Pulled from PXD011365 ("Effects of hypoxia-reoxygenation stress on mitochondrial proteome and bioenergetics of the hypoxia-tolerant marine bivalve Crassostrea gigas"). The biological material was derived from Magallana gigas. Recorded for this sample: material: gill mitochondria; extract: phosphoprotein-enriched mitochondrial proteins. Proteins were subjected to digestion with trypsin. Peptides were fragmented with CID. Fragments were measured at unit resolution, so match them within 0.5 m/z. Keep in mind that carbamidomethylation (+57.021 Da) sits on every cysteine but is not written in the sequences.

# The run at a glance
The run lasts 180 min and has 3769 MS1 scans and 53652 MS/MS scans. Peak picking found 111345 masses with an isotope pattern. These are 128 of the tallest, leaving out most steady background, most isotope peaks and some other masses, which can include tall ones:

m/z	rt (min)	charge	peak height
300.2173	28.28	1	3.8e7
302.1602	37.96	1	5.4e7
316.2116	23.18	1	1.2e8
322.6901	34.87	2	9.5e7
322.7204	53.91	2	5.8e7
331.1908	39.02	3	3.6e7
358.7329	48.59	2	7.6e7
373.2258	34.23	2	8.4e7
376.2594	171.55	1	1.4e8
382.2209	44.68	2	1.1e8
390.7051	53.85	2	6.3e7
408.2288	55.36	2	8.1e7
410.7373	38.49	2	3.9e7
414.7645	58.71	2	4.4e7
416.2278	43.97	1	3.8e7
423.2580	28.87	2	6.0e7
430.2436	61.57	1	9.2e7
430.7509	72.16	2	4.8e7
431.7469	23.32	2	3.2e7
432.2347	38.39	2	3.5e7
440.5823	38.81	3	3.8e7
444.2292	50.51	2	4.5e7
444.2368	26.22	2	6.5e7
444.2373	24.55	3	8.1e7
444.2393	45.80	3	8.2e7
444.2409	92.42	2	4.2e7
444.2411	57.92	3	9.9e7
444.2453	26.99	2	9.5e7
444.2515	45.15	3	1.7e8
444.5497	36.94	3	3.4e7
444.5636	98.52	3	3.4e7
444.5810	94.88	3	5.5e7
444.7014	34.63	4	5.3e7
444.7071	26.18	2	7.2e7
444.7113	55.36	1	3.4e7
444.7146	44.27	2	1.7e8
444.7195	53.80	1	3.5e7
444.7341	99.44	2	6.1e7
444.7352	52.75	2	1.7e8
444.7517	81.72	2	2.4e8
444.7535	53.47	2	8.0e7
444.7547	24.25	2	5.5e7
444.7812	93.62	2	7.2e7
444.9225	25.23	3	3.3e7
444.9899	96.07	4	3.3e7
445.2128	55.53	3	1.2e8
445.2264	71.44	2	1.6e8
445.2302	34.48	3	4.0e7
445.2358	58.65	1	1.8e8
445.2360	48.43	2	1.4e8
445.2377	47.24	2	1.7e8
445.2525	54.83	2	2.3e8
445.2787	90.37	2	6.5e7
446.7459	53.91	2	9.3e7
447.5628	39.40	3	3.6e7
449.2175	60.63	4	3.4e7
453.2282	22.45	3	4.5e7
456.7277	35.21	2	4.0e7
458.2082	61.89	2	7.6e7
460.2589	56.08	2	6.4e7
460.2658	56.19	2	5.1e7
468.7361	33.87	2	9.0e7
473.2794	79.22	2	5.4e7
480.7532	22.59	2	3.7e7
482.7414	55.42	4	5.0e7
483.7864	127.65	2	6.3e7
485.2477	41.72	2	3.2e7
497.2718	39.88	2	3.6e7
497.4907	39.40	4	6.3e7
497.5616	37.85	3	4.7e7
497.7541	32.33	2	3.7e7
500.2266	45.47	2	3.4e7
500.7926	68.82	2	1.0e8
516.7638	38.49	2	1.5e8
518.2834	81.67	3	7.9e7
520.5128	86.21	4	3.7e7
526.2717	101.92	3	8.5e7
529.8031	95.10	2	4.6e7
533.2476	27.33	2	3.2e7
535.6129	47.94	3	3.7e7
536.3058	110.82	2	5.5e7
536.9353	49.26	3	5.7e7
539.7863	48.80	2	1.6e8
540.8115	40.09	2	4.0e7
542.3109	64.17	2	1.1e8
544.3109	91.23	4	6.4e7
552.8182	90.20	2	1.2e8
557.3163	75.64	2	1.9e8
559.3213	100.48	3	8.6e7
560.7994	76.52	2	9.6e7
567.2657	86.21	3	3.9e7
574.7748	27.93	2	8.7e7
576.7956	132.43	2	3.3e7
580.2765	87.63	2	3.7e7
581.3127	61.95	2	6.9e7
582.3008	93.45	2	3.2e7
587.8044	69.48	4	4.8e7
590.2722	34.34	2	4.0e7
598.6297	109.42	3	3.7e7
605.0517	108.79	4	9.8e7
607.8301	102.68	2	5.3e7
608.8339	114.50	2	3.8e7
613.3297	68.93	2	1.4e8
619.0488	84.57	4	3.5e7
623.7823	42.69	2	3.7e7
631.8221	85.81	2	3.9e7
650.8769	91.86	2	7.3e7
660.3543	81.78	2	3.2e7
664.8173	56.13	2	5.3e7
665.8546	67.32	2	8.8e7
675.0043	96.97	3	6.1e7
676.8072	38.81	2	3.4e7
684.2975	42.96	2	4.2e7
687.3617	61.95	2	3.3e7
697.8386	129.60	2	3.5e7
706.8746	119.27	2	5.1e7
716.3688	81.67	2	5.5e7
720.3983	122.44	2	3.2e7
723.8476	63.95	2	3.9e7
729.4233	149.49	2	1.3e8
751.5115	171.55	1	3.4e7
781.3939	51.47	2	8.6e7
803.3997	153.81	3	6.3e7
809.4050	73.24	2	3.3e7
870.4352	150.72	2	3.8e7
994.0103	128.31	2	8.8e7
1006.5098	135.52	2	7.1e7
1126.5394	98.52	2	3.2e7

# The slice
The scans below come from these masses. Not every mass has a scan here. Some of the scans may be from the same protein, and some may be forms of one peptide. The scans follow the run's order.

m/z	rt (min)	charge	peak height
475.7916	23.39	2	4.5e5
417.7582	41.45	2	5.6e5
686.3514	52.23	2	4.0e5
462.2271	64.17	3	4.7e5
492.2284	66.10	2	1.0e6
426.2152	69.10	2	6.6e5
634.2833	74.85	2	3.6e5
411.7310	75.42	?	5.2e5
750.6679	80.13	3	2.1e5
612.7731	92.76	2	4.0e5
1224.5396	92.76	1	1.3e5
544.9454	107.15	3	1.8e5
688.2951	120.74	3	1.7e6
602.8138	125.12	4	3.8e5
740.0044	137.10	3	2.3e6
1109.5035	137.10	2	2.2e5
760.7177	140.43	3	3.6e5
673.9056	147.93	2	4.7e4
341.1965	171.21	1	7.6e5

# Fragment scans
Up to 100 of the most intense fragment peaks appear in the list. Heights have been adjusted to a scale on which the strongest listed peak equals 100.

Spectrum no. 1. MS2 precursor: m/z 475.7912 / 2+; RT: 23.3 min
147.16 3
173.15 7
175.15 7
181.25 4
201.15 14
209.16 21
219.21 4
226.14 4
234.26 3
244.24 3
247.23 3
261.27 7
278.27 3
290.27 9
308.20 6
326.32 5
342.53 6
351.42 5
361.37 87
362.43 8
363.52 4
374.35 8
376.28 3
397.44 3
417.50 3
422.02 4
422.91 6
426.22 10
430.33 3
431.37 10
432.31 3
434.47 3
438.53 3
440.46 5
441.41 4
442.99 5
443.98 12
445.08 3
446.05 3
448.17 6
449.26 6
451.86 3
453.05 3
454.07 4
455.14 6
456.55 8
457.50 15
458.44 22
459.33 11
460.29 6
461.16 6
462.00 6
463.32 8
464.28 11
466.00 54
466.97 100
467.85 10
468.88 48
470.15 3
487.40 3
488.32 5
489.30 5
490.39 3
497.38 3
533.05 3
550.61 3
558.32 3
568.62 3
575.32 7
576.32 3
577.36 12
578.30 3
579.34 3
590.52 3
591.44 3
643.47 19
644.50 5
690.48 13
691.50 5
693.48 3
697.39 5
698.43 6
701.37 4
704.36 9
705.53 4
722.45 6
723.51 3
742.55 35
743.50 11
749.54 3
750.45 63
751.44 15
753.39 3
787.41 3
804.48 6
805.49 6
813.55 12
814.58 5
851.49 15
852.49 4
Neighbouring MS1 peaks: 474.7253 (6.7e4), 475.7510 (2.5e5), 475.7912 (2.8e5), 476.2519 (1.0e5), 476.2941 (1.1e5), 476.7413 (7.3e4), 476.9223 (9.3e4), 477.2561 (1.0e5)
Interpretation: HAVGVIINK
Estimated probability: 99%
Also possible: none found
Interpreted peaks:
m/z 147.16: y1
m/z 181.25: a2
m/z 209.16: b2
m/z 261.27: y2
m/z 290.27: b3-H2O
m/z 308.20: b3
m/z 374.35: y3
m/z 464.28: b5
m/z 466.97: p-H2O 2+
m/z 487.40: y4
m/z 577.36: b6
m/z 578.30: b6 M+1
m/z 643.47: y6
m/z 644.50: y6 M+1
m/z 690.48: b7
m/z 691.50: b7 M+1
m/z 742.55: y7
m/z 743.50: y7 M+1
m/z 804.48: b8
m/z 813.55: y8
m/z 814.58: y8 M+1

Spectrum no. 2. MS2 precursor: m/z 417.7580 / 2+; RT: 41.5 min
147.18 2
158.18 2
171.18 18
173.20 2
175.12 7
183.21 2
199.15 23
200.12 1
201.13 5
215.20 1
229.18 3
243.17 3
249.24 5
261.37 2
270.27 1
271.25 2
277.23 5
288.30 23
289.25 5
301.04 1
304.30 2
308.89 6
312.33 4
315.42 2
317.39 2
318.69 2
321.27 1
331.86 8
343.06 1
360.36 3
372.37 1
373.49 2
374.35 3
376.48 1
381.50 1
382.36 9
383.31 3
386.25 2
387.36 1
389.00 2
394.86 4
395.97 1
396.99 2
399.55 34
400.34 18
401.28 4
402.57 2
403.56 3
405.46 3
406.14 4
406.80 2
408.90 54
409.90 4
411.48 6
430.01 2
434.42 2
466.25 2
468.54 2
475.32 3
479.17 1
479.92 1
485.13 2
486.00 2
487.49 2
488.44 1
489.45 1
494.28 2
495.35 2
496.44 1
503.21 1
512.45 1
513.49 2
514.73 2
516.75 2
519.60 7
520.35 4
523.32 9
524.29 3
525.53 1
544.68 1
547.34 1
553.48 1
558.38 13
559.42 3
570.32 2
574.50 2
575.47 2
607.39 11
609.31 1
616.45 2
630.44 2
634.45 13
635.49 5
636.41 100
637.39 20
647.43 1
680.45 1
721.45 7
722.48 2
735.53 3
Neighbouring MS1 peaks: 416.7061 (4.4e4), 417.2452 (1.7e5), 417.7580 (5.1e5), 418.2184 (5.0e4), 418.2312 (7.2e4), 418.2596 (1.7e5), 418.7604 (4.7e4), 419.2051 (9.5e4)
Interpretation: VVLYVNK
Estimated probability: 99%
Also possible: none found
Interpreted peaks:
m/z 171.18: a2
m/z 199.15: b2
m/z 243.17: y2-H2O
m/z 312.33: b3
m/z 360.36: y3
m/z 408.90: p-H2O 2+
m/z 475.32: b4
m/z 523.32: y4
m/z 524.29: y4 M+1
m/z 636.41: y5
m/z 637.39: y5 M+1
m/z 735.53: y6

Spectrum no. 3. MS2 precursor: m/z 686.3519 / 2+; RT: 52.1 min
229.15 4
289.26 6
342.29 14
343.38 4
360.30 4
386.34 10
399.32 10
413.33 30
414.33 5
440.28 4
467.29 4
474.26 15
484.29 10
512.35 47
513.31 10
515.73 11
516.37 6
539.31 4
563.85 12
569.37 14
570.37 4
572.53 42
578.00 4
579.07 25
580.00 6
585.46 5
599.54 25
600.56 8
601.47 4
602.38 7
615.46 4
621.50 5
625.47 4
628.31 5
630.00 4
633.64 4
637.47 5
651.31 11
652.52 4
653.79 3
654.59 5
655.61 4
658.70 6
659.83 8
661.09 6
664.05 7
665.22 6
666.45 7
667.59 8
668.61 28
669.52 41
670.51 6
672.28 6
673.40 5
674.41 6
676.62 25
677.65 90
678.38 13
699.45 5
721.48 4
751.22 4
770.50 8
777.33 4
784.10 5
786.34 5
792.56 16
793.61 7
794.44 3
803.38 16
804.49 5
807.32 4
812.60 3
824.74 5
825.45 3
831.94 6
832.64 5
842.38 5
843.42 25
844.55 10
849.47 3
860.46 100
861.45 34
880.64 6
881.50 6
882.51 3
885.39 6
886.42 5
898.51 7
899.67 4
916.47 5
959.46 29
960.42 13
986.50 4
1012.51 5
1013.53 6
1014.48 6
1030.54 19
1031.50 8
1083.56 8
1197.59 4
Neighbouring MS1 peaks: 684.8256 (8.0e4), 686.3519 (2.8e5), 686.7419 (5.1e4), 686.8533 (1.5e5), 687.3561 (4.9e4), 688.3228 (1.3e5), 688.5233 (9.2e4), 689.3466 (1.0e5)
Interpretation: DIIAVGNSQNANR
Estimated probability: 99%
Also possible: none found
Interpreted peaks:
m/z 229.15: b2
m/z 289.26: y2
m/z 342.29: b3
m/z 360.30: y3
m/z 413.33: b4
m/z 414.33: b4 M+1
m/z 474.26: y4
m/z 484.29: a5
m/z 512.35: b5
m/z 513.31: b5 M+1
m/z 515.73: y10 2+
m/z 569.37: b6
m/z 570.37: b6 M+1
m/z 572.53: y11 2+
m/z 602.38: y5
m/z 666.45: b7-NH3
m/z 677.65: p-H2O 2+
m/z 770.50: b8
m/z 786.34: y7-NH3
m/z 803.38: y7
m/z 804.49: y7 M+1
m/z 842.38: y8-H2O
m/z 843.42: y8-NH3
m/z 844.55: y8-NH3 M+1
m/z 860.46: y8
m/z 861.45: y8 M+1
m/z 898.51: b9
m/z 899.67: b9 M+1
m/z 959.46: y9
m/z 960.42: y9 M+1
m/z 1013.53: y10-NH3
m/z 1030.54: y10
m/z 1031.50: y10 M+1
m/z 1083.56: b11
m/z 1197.59: b12

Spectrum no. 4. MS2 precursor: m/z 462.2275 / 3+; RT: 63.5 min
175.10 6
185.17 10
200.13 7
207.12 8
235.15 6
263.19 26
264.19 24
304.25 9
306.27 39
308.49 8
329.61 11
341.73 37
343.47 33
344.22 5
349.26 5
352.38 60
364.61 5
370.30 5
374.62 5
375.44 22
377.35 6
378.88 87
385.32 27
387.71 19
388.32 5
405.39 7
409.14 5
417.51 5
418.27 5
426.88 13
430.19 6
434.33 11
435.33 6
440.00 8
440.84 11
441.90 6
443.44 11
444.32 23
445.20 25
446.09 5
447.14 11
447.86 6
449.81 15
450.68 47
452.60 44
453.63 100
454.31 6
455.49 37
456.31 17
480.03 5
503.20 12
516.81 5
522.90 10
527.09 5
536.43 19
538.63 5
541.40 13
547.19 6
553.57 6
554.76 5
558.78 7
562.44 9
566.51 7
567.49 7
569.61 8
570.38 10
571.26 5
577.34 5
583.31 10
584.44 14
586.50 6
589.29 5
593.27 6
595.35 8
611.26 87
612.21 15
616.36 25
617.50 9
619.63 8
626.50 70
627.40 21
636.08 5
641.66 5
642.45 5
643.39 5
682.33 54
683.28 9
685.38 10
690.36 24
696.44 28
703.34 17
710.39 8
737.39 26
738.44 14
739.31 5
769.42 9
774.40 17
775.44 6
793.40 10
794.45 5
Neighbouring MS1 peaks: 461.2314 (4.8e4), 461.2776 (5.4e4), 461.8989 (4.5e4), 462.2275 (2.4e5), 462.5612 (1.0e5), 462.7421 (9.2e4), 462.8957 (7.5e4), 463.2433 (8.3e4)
Interpretation: KYPNLSAFCER
Estimated probability: 99%
Also possible: none found
Interpreted peaks:
m/z 175.10: y1
m/z 304.25: y2
m/z 306.27: y4 2+
m/z 341.73: y5 2+
m/z 352.38: b6 2+
m/z 378.88: b7-H2O 2+
m/z 385.32: y6 2+
m/z 387.71: b7 2+
m/z 447.14: y3-NH3
m/z 503.20: b4
m/z 541.40: b9 2+
m/z 593.27: y4-H2O
m/z 611.26: y4
m/z 612.21: y4 M+1
m/z 616.36: b5
m/z 617.50: b5 M+1
m/z 682.33: y5
m/z 683.28: y5 M+1
m/z 703.34: b6
m/z 769.42: y6
m/z 774.40: b7
m/z 775.44: b7 M+1

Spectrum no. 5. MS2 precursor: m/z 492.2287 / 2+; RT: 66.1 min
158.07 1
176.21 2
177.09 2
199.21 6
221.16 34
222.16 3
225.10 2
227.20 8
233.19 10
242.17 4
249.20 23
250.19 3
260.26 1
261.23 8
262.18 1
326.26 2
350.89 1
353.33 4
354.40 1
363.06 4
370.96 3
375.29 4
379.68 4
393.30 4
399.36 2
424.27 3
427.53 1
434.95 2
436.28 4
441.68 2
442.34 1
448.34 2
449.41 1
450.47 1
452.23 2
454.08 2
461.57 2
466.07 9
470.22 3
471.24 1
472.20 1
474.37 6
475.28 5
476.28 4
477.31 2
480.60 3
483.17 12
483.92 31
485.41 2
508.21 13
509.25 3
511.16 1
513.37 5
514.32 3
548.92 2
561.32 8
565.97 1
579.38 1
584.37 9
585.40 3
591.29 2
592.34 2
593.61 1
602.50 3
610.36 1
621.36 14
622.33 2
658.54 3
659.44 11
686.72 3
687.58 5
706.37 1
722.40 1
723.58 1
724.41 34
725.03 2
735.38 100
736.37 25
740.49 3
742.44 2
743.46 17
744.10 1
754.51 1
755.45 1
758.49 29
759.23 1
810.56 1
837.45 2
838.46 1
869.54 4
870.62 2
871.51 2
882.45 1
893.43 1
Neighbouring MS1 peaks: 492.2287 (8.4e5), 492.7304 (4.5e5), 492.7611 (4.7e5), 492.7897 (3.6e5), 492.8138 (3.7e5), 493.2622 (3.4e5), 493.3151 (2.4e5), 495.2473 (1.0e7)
Interpretation: TFNIDMDK
Estimated probability: 99%
Also possible: none found
Interpreted peaks:
m/z 221.16: a2
m/z 249.20: b2
m/z 375.29: y3-H2O
m/z 393.30: y3
m/z 483.17: p-H2O 2+
m/z 508.21: y4
m/z 509.25: y4 M+1
m/z 591.29: b5
m/z 621.36: y5
m/z 622.33: y5 M+1
m/z 735.38: y6
m/z 736.37: y6 M+1
m/z 837.45: b7
m/z 838.46: b7 M+1

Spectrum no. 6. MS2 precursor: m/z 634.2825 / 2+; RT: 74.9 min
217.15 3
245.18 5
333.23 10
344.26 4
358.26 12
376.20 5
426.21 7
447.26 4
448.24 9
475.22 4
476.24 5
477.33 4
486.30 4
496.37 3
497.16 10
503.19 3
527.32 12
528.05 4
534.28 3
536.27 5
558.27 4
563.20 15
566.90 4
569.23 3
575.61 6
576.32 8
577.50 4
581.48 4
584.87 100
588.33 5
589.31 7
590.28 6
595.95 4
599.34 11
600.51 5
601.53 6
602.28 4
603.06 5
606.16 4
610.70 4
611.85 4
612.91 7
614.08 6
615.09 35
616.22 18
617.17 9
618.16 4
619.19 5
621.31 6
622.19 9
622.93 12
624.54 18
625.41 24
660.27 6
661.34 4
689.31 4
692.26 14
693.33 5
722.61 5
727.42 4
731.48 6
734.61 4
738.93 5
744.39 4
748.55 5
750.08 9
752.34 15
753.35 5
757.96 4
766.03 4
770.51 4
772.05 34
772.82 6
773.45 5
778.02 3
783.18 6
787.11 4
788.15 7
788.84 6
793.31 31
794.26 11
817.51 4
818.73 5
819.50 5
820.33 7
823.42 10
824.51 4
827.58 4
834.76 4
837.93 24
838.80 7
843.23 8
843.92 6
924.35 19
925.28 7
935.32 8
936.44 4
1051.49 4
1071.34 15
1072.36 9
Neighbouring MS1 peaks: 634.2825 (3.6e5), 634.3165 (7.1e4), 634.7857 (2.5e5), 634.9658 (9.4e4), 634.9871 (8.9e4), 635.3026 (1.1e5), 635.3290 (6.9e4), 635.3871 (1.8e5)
Interpretation: VPFMTEN(+0.98)DSAR
Estimated probability: 99%
Also possible: none found
Interpreted peaks:
m/z 333.23: y3
m/z 344.26: b3
m/z 447.26: a4
m/z 448.24: y4
m/z 475.22: b4
m/z 527.32: y9-H2O 2+
m/z 558.27: b5-H2O
m/z 563.20: y5
m/z 576.32: b5
m/z 577.50: b5 M+1
m/z 584.87: y10 2+
m/z 625.41: p-H2O 2+
m/z 692.26: y6
m/z 693.33: y6 M+1
m/z 793.31: y7
m/z 794.26: y7 M+1
m/z 820.33: b7
m/z 924.35: y8
m/z 925.28: y8 M+1
m/z 935.32: b8
m/z 936.44: b8 M+1
m/z 1071.34: y9
m/z 1072.36: y9 M+1

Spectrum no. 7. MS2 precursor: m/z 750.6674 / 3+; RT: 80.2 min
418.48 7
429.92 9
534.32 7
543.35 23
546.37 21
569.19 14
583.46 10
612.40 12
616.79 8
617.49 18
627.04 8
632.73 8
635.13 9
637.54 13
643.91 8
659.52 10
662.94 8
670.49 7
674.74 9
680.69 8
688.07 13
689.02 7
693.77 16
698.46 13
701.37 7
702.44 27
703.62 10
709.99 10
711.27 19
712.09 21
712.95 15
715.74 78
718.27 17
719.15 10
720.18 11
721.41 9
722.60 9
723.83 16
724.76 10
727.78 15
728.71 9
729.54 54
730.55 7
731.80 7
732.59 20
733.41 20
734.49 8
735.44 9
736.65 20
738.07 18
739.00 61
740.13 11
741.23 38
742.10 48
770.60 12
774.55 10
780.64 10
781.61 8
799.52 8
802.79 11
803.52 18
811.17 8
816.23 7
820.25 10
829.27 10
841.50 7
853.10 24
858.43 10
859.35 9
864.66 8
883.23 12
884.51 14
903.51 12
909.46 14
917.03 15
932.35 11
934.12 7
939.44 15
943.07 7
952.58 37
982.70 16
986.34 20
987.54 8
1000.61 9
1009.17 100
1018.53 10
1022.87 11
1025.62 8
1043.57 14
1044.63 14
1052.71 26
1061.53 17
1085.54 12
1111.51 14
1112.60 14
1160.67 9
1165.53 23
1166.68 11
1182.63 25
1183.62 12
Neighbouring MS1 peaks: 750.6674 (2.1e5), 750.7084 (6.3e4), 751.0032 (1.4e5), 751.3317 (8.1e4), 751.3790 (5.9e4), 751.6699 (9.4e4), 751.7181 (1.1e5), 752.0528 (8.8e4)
Interpretation: HTDEEVM(+15.99)QVM(+15.99)DEDLQALSK
Estimated probability: 99%
Also possible: none found
Interpreted peaks:
m/z 418.48: y4
m/z 534.32: b9-H2O 2+
m/z 543.35: b9 2+
m/z 546.37: y5
m/z 583.46: y10 2+
m/z 616.79: b10 2+
m/z 632.73: y11 2+
m/z 659.52: y6
m/z 711.27: b6
m/z 739.00: b12 2+
m/z 770.60: y13 2+
m/z 774.55: y7
m/z 853.10: b14 2+
m/z 858.43: b7
m/z 884.51: y15 2+
m/z 903.51: y8
m/z 917.03: b15 2+
m/z 952.58: b16 2+
m/z 986.34: b8
m/z 1009.17: b17 2+
m/z 1018.53: y9
m/z 1052.71: b18 2+
m/z 1085.54: b9
m/z 1165.53: y10
m/z 1166.68: y10 M+1

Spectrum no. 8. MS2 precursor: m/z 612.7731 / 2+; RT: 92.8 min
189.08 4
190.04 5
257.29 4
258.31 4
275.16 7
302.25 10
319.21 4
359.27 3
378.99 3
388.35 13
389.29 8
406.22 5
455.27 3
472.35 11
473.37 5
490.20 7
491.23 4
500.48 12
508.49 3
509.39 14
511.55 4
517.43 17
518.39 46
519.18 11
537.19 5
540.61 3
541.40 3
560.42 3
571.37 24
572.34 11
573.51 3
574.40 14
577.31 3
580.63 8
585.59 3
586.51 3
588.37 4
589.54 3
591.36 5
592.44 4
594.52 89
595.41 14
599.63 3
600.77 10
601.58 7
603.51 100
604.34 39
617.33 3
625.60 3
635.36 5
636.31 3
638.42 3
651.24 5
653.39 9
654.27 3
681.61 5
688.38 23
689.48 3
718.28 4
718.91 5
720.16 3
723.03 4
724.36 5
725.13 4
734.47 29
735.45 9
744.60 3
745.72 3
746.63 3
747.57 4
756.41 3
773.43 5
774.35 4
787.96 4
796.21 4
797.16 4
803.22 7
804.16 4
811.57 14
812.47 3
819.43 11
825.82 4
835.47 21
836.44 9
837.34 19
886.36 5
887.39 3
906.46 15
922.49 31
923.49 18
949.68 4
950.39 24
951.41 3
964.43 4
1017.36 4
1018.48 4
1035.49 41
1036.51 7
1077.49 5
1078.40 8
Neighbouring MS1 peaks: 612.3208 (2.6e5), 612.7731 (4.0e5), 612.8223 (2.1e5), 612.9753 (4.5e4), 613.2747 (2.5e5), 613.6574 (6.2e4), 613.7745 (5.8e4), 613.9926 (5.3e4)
Interpretation: (+42.01)-M(+15.99)ESMNWIQK
Estimated probability: 99%
Also possible: none found
Interpreted peaks:
m/z 190.04: b1
m/z 275.16: y2
m/z 319.21: b2
m/z 388.35: y3
m/z 406.22: b3
m/z 509.39: y8-H2O 2+
m/z 518.39: y8 2+
m/z 537.19: b4
m/z 574.40: y4
m/z 603.51: p-H2O 2+
m/z 651.24: b5
m/z 688.38: y5
m/z 689.48: y5 M+1
m/z 819.43: y6
m/z 837.34: b6
m/z 906.46: y7
m/z 950.39: b7
m/z 951.41: b7 M+1
m/z 1018.48: y8-NH3
m/z 1035.49: y8
m/z 1036.51: y8 M+1
m/z 1078.40: b8

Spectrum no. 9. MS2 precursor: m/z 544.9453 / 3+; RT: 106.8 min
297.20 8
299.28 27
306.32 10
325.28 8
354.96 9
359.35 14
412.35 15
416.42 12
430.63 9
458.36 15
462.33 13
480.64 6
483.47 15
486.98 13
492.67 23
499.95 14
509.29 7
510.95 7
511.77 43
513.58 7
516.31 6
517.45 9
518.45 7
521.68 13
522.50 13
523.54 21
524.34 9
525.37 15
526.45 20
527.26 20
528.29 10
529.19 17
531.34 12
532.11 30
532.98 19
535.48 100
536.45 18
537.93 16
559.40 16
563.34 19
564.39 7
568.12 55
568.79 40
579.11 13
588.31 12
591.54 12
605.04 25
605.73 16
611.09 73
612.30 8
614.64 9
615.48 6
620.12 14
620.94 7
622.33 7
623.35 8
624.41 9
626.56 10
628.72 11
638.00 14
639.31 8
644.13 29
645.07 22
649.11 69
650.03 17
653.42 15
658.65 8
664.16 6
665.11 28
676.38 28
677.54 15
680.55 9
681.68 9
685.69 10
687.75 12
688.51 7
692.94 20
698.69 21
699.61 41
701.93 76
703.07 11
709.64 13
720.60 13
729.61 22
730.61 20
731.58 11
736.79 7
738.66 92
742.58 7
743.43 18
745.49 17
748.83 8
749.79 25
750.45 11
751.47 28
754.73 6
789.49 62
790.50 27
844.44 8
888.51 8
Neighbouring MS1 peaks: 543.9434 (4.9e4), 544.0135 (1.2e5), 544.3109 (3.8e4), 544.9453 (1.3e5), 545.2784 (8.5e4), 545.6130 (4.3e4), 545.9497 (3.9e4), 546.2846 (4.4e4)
Interpretation: MVDEHLYWTVALR
Estimated probability: 99%
Also possible: none found
Interpreted peaks:
m/z 359.35: y3
m/z 458.36: y4
m/z 511.77: y8 2+
m/z 537.93: b8 2+
m/z 559.40: y5
m/z 588.31: b9 2+
m/z 638.00: b10 2+
m/z 701.93: y11 2+
m/z 745.49: y6
m/z 751.47: y12 2+
m/z 888.51: b7

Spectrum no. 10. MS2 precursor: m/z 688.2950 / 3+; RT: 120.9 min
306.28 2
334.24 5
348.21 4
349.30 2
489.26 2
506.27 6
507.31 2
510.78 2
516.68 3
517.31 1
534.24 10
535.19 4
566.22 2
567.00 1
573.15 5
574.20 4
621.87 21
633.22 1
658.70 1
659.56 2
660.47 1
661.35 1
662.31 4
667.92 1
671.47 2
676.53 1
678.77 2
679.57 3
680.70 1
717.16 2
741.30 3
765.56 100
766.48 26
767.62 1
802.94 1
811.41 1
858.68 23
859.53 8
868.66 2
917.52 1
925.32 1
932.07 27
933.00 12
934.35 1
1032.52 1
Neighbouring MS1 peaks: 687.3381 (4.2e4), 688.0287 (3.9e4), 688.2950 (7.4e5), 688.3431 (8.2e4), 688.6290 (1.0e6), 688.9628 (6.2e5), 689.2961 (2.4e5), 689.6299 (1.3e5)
Interpretation: AEFWPDWDDCITHGGTR
Estimated probability: 90%
Also possible: none found
Interpreted peaks:
m/z 348.21: b3
m/z 506.27: a4
m/z 534.24: b4
m/z 535.19: b4 M+1
m/z 621.87: y15 3+
m/z 659.56: y11 2+
m/z 717.16: y12 2+
m/z 741.30: y7
m/z 765.56: y13 2+
m/z 858.68: y14 2+
m/z 932.07: y15 2+

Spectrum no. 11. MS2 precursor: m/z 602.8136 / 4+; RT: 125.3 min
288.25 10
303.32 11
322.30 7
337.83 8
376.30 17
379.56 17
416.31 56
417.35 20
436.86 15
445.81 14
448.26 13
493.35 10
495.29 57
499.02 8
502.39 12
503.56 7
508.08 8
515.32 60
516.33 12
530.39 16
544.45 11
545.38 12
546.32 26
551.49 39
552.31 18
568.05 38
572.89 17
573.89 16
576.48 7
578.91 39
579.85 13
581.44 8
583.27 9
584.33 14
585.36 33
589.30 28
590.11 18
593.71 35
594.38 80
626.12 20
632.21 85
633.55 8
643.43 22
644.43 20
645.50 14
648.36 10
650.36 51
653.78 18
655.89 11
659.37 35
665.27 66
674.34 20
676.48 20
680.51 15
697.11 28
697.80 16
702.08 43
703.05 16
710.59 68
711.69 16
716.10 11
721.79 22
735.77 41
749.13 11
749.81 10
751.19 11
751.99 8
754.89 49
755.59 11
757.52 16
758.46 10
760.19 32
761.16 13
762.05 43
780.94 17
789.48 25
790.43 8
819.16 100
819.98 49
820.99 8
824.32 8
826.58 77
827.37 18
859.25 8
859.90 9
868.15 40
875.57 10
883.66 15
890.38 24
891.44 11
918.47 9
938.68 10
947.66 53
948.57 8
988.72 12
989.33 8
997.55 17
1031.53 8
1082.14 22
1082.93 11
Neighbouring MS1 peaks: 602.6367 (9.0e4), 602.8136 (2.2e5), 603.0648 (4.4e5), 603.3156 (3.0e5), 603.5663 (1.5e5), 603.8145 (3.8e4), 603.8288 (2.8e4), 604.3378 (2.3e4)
Interpretation: KGFDPESEVLKEYENQVLGVK
Estimated probability: 99%
Also possible: none found
Interpreted peaks:
m/z 303.32: y3
m/z 322.30: y6 2+
m/z 337.83: b6 2+
m/z 416.31: y4
m/z 417.35: y4 M+1
m/z 445.81: b8 2+
m/z 448.26: b4
m/z 495.29: b9 2+
m/z 515.32: y5
m/z 516.33: y5 M+1
m/z 545.38: b5
m/z 551.49: b14 3+ or b10 2+
m/z 632.21: b16 3+
m/z 643.43: y6
m/z 653.78: y11 2+
m/z 665.27: b17 3+
m/z 674.34: b6
m/z 680.51: b12 2+
m/z 710.59: y12 2+
m/z 757.52: y7
m/z 758.46: y7 M+1
m/z 760.19: y13 2+
m/z 762.05: b13 2+
m/z 826.58: b14 2+
m/z 859.25: y15-H2O 2+
m/z 868.15: y15 2+
m/z 883.66: b15 2+
m/z 890.38: b8
m/z 891.44: b8 M+1
m/z 947.66: b16 2+
m/z 989.33: b9
m/z 1031.53: y9-H2O
m/z 1082.14: b19 2+

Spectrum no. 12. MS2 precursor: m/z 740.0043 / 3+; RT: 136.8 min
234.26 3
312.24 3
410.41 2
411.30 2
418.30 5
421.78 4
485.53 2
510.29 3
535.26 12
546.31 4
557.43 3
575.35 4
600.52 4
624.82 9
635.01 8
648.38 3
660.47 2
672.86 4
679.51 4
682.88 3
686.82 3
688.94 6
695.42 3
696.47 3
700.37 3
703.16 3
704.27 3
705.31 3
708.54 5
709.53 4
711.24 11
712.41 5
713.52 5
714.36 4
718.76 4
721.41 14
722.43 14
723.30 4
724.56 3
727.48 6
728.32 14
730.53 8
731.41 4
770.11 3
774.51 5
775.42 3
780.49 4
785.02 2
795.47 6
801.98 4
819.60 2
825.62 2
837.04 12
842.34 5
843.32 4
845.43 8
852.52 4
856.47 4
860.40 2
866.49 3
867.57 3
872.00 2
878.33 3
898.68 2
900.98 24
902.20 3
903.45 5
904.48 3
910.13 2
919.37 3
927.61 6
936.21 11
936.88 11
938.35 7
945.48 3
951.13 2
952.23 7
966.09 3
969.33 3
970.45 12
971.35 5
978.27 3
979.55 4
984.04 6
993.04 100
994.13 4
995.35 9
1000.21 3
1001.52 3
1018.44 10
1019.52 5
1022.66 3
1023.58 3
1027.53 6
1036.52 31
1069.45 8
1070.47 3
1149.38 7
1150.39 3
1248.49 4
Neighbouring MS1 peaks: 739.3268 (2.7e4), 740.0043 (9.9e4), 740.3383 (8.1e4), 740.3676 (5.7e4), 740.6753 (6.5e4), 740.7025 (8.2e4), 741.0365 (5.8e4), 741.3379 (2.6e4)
Relative to scan 7, this peptide measures about 31.99 Da lighter. Recurring here: that scan's b6, y4, y5, y8 and y9. Moved by the same mass, divided by the ion's charge: that scan's b14 2+ to 837.04, b15 2+ to 900.98, b16 2+ to 936.88, b17 2+ to 993.04, b18 2+ to 1036.52.
Interpretation: HTDEEVMQVMDEDLQALSK
Estimated probability: 99%
Also possible: none found
Interpreted peaks:
m/z 418.30: y4
m/z 535.26: b9 2+
m/z 546.31: y5
m/z 624.82: y11 2+
m/z 711.24: b6
m/z 712.41: b6 M+1
m/z 837.04: b14 2+
m/z 842.34: b7
m/z 900.98: b15 2+
m/z 903.45: y8
m/z 904.48: y8 M+1
m/z 936.88: b16 2+
m/z 970.45: b8
m/z 971.35: b8 M+1
m/z 993.04: b17 2+
m/z 1018.44: y9
m/z 1019.52: y9 M+1
m/z 1036.52: b18 2+
m/z 1069.45: b9
m/z 1070.47: b9 M+1
m/z 1248.49: y11

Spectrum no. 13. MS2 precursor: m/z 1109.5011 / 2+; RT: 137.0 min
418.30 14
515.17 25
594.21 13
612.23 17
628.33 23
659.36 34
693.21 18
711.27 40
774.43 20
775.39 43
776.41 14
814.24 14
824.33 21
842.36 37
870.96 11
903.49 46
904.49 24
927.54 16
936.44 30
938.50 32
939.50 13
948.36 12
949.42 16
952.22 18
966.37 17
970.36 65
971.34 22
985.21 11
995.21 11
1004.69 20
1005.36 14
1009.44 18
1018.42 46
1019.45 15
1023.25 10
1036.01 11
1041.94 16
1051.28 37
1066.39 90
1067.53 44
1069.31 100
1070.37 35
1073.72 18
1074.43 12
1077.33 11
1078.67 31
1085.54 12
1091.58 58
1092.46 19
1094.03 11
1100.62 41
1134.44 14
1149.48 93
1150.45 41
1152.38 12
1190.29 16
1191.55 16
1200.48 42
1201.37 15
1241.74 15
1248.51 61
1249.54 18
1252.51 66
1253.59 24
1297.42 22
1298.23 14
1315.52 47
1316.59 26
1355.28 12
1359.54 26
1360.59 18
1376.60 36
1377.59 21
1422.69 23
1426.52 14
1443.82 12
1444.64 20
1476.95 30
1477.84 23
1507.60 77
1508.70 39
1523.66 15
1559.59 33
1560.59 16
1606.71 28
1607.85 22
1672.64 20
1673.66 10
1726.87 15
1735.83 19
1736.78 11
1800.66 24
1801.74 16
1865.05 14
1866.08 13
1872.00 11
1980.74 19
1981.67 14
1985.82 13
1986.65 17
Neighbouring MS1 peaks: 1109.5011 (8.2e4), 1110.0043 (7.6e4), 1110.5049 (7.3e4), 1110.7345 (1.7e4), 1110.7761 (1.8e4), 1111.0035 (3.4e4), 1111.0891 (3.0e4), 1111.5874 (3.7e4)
Same neutral mass as scan 12, in a different charge state and at about the same time. Recurring here: scan 12's b6, b7, b8, b9, y4, y8, y9 and y11.
Interpretation: HTDEEVMQVMDEDLQALSK
Estimated probability: 99%
Also possible: none found
Interpreted peaks:
m/z 418.30: y4
m/z 594.21: b5-H2O
m/z 612.23: b5
m/z 659.36: y6
m/z 693.21: b6-H2O
m/z 711.27: b6
m/z 774.43: y7
m/z 814.24: a7
m/z 824.33: b7-H2O
m/z 842.36: b7
m/z 903.49: y8
m/z 904.49: y8 M+1
m/z 970.36: b8
m/z 971.34: b8 M+1
m/z 1018.42: y9
m/z 1019.45: y9 M+1
m/z 1069.31: b9
m/z 1070.37: b9 M+1
m/z 1100.62: p-H2O 2+
m/z 1149.48: y10
m/z 1150.45: y10 M+1
m/z 1200.48: b10
m/z 1201.37: b10 M+1
m/z 1248.51: y11
m/z 1249.54: y11 M+1
m/z 1297.42: b11-H2O
m/z 1298.23: b11-H2O M+1
m/z 1315.52: b11
m/z 1316.59: b11 M+1
m/z 1376.60: y12
m/z 1377.59: y12 M+1
m/z 1426.52: b12-H2O
m/z 1444.64: b12
m/z 1507.60: y13
m/z 1508.70: y13 M+1
m/z 1559.59: b13
m/z 1560.59: b13 M+1
m/z 1606.71: y14
m/z 1607.85: y14 M+1
m/z 1672.64: b14
m/z 1673.66: b14 M+1
m/z 1735.83: y15
m/z 1736.78: y15 M+1
m/z 1800.66: b15
m/z 1801.74: b15 M+1

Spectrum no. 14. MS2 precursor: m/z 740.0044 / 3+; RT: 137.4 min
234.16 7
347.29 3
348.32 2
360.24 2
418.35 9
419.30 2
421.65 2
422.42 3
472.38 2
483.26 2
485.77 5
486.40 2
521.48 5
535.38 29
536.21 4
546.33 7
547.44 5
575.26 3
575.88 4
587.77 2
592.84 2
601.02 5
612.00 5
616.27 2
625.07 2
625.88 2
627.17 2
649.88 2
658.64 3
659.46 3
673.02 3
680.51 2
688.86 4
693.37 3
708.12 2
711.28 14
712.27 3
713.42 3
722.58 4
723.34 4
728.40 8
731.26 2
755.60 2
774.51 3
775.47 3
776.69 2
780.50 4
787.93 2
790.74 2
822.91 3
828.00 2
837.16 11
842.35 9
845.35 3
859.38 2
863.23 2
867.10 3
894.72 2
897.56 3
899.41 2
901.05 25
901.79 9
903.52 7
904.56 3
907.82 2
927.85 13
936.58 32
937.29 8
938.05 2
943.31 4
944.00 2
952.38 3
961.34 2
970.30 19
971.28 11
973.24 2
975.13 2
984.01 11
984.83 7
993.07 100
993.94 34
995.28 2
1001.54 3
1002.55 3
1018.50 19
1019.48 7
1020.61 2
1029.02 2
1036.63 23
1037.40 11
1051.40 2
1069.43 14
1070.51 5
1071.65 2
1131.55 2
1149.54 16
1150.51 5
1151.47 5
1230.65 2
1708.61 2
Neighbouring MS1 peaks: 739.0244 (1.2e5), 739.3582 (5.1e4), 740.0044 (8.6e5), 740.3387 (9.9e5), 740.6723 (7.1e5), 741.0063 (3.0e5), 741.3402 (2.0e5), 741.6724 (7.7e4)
The same precursor as scan 12. The peaks in common include that scan's b15 2+, b16 2+, b17 2+, b18 2+, y4, y5, y8 and y9.
Interpretation: HTDEEVMQVMDEDLQALSK
Estimated probability: 99%
Also possible: none found
Interpreted peaks:
m/z 234.16: y2
m/z 347.29: y3
m/z 418.35: y4
m/z 419.30: y4 M+1
m/z 485.77: b8 2+
m/z 535.38: b9 2+
m/z 546.33: y5
m/z 575.26: y10 2+
m/z 659.46: y6
m/z 688.86: y12 2+
m/z 693.37: b6-H2O
m/z 711.28: b6
m/z 712.27: b6 M+1
m/z 774.51: y7
m/z 780.50: b13 2+
m/z 837.16: b14 2+
m/z 842.35: b7
m/z 859.38: y15-H2O 2+
m/z 901.05: b15 2+
m/z 903.52: y8
m/z 904.56: y8 M+1
m/z 927.85: b16-NH3 2+ or b16-H2O 2+
m/z 936.58: b16 2+
m/z 952.38: b8-H2O
m/z 970.30: b8
m/z 971.28: b8 M+1
m/z 984.01: b17-H2O 2+
m/z 993.07: b17 2+
m/z 1018.50: y9
m/z 1019.48: y9 M+1
m/z 1036.63: b18 2+
m/z 1069.43: b9
m/z 1070.51: b9 M+1
m/z 1149.54: y10
m/z 1150.51: y10 M+1

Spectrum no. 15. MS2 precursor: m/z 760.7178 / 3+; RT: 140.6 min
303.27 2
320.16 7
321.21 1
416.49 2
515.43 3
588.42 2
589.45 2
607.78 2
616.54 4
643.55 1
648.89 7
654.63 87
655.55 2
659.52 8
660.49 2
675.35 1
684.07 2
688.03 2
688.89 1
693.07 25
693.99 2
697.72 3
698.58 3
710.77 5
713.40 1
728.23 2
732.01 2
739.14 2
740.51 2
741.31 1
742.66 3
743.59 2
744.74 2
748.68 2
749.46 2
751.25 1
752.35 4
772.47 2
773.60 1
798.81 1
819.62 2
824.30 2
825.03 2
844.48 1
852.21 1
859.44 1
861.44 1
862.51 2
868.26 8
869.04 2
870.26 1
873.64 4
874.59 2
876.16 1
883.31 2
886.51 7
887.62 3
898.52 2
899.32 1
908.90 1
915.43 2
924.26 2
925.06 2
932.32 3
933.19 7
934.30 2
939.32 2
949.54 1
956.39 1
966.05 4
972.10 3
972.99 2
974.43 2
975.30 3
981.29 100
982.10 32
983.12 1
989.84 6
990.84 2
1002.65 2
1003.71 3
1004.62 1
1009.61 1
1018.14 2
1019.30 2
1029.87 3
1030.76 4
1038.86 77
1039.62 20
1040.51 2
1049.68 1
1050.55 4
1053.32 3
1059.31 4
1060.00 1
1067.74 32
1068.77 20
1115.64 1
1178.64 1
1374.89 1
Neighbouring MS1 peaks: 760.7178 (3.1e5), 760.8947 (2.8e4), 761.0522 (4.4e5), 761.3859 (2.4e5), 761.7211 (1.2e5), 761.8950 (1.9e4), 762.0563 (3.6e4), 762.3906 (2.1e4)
Against scan 11, the neutral mass is about 128.09 Da lighter. Recurring here: that scan's y5. Moved by the same mass, divided by the ion's charge: scan 11's b4 to 320.16 (b3 here), b16 2+ to 883.31 (b15 2+ here), b19 2+ to 1018.14 (b18 2+ here).
Interpretation: GFDPESEVLKEYENQVLGVK
Estimated probability: 99%
Also possible: none found
Interpreted peaks:
m/z 320.16: b3
m/z 515.43: y5
m/z 693.07: y18 3+
m/z 883.31: b15 2+
m/z 886.51: y8
m/z 887.62: y8 M+1
m/z 974.43: b9
m/z 981.29: y17 2+
m/z 1018.14: b18 2+
m/z 1038.86: y18 2+
m/z 1067.74: b19 2+

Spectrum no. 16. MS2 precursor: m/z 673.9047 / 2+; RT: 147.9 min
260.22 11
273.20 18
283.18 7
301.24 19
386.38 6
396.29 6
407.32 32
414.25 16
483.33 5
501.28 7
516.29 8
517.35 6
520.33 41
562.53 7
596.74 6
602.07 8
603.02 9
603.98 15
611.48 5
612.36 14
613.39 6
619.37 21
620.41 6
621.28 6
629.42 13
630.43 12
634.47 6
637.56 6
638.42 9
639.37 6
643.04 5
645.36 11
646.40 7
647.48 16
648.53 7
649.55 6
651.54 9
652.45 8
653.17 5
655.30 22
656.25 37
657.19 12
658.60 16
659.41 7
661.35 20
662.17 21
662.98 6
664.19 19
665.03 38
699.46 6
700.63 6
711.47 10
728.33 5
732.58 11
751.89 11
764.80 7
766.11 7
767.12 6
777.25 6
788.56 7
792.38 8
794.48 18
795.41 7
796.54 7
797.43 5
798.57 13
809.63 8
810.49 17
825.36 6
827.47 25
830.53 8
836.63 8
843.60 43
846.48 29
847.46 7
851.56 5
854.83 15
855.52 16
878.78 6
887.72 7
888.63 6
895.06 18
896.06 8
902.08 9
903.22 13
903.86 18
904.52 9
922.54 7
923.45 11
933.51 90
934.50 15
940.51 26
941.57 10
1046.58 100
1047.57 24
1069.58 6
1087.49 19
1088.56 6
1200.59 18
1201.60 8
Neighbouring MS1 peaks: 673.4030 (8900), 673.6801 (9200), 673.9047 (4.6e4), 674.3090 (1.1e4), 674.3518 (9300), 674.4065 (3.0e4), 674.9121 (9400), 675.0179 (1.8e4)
Interpretation: SGGVLSNLVLFLK
Estimated probability: 99%
Also possible: none found
Interpreted peaks:
m/z 260.22: y2
m/z 273.20: a4
m/z 283.18: b4-H2O
m/z 301.24: b4
m/z 396.29: b5-H2O
m/z 407.32: y3
m/z 414.25: b5
m/z 501.28: b6
m/z 520.33: y4
m/z 619.37: y5
m/z 620.41: y5 M+1
m/z 665.03: p-H2O 2+
m/z 728.33: b8
m/z 732.58: y6
m/z 810.49: b9-NH3
m/z 827.47: b9
m/z 846.48: y7
m/z 847.46: y7 M+1
m/z 922.54: b10-H2O
m/z 923.45: b10-NH3
m/z 933.51: y8
m/z 934.50: y8 M+1
m/z 940.51: b10
m/z 941.57: b10 M+1
m/z 1046.58: y9
m/z 1047.57: y9 M+1
m/z 1069.58: b11-H2O
m/z 1087.49: b11
m/z 1088.56: b11 M+1
m/z 1200.59: b12
m/z 1201.60: b12 M+1

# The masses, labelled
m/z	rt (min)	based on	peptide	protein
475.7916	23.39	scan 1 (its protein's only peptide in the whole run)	HAVGVIINK	Large ribosomal subunit protein eL21 (A0A8W8L8N9) (rests on one peptide)
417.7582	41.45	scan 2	VVLYVNK	Transmembrane 9 superfamily member (A0A8W8NMV7)
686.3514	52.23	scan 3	DIIAVGNSQNANR	N(G),N(G)-dimethylarginine dimethylaminohydrolase 1 (K1QT97)
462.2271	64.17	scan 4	KYPNLSAFCER	Failed axon connections-like protein (K1Q2C5)
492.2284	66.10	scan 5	TFNIDMDK	Failed axon connections-like protein (K1Q2C5)
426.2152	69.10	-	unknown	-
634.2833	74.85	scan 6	VPFMTEN(+0.98)DSAR	Failed axon connections-like protein (K1Q2C5)
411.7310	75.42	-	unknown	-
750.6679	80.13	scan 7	HTDEEVM(+15.99)QVM(+15.99)DEDLQALSK	a variant or close relative of Failed axon connections-like protein (K1Q2C5)
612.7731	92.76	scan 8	(+42.01)-M(+15.99)ESMNWIQK	Failed axon connections-like protein (K1Q2C5)
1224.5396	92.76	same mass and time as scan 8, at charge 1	(+42.01)-M(+15.99)ESMNWIQK	Failed axon connections-like protein (K1Q2C5)
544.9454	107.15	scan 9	MVDEHLYWTVALR	Failed axon connections-like protein (K1Q2C5)
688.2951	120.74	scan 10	AEFWPDWDDCITHGGTR	Failed axon connections-like protein (K1Q2C5)
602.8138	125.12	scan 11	KGFDPESEVLKEYENQVLGVK	CDGSH iron sulfur domain-containing protein 3, mitochondrial (K1PIR9)
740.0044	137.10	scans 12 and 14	HTDEEVMQVMDEDLQALSK	a variant or close relative of Failed axon connections-like protein (K1Q2C5)
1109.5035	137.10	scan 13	HTDEEVMQVMDEDLQALSK	a variant or close relative of Failed axon connections-like protein (K1Q2C5)
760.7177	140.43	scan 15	GFDPESEVLKEYENQVLGVK	CDGSH iron sulfur domain-containing protein 3, mitochondrial (K1PIR9)
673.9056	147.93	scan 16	SGGVLSNLVLFLK	N(G),N(G)-dimethylarginine dimethylaminohydrolase 1 (K1QT97)
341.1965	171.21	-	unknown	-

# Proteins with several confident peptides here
- Scans 3 and 16: 2 peptides of N(G),N(G)-dimethylarginine dimethylaminohydrolase 1 (CGI_10013486, K1QT97, Magallana gigas). These scans cover residues 182-194 and 313-325 of its 351 residues.
- Scans 4, 5, 6, 7, 8, 9, 10, 12, 13 and 14: 7 peptides of Failed axon connections-like protein (CGI_10004518, K1Q2C5, Magallana gigas) or of its close relatives.
- Scans 11 and 15: 2 peptides of CDGSH iron sulfur domain-containing protein 3, mitochondrial (CGI_10011024, K1PIR9, Magallana gigas). These scans cover residues 34-54 of its 149 residues.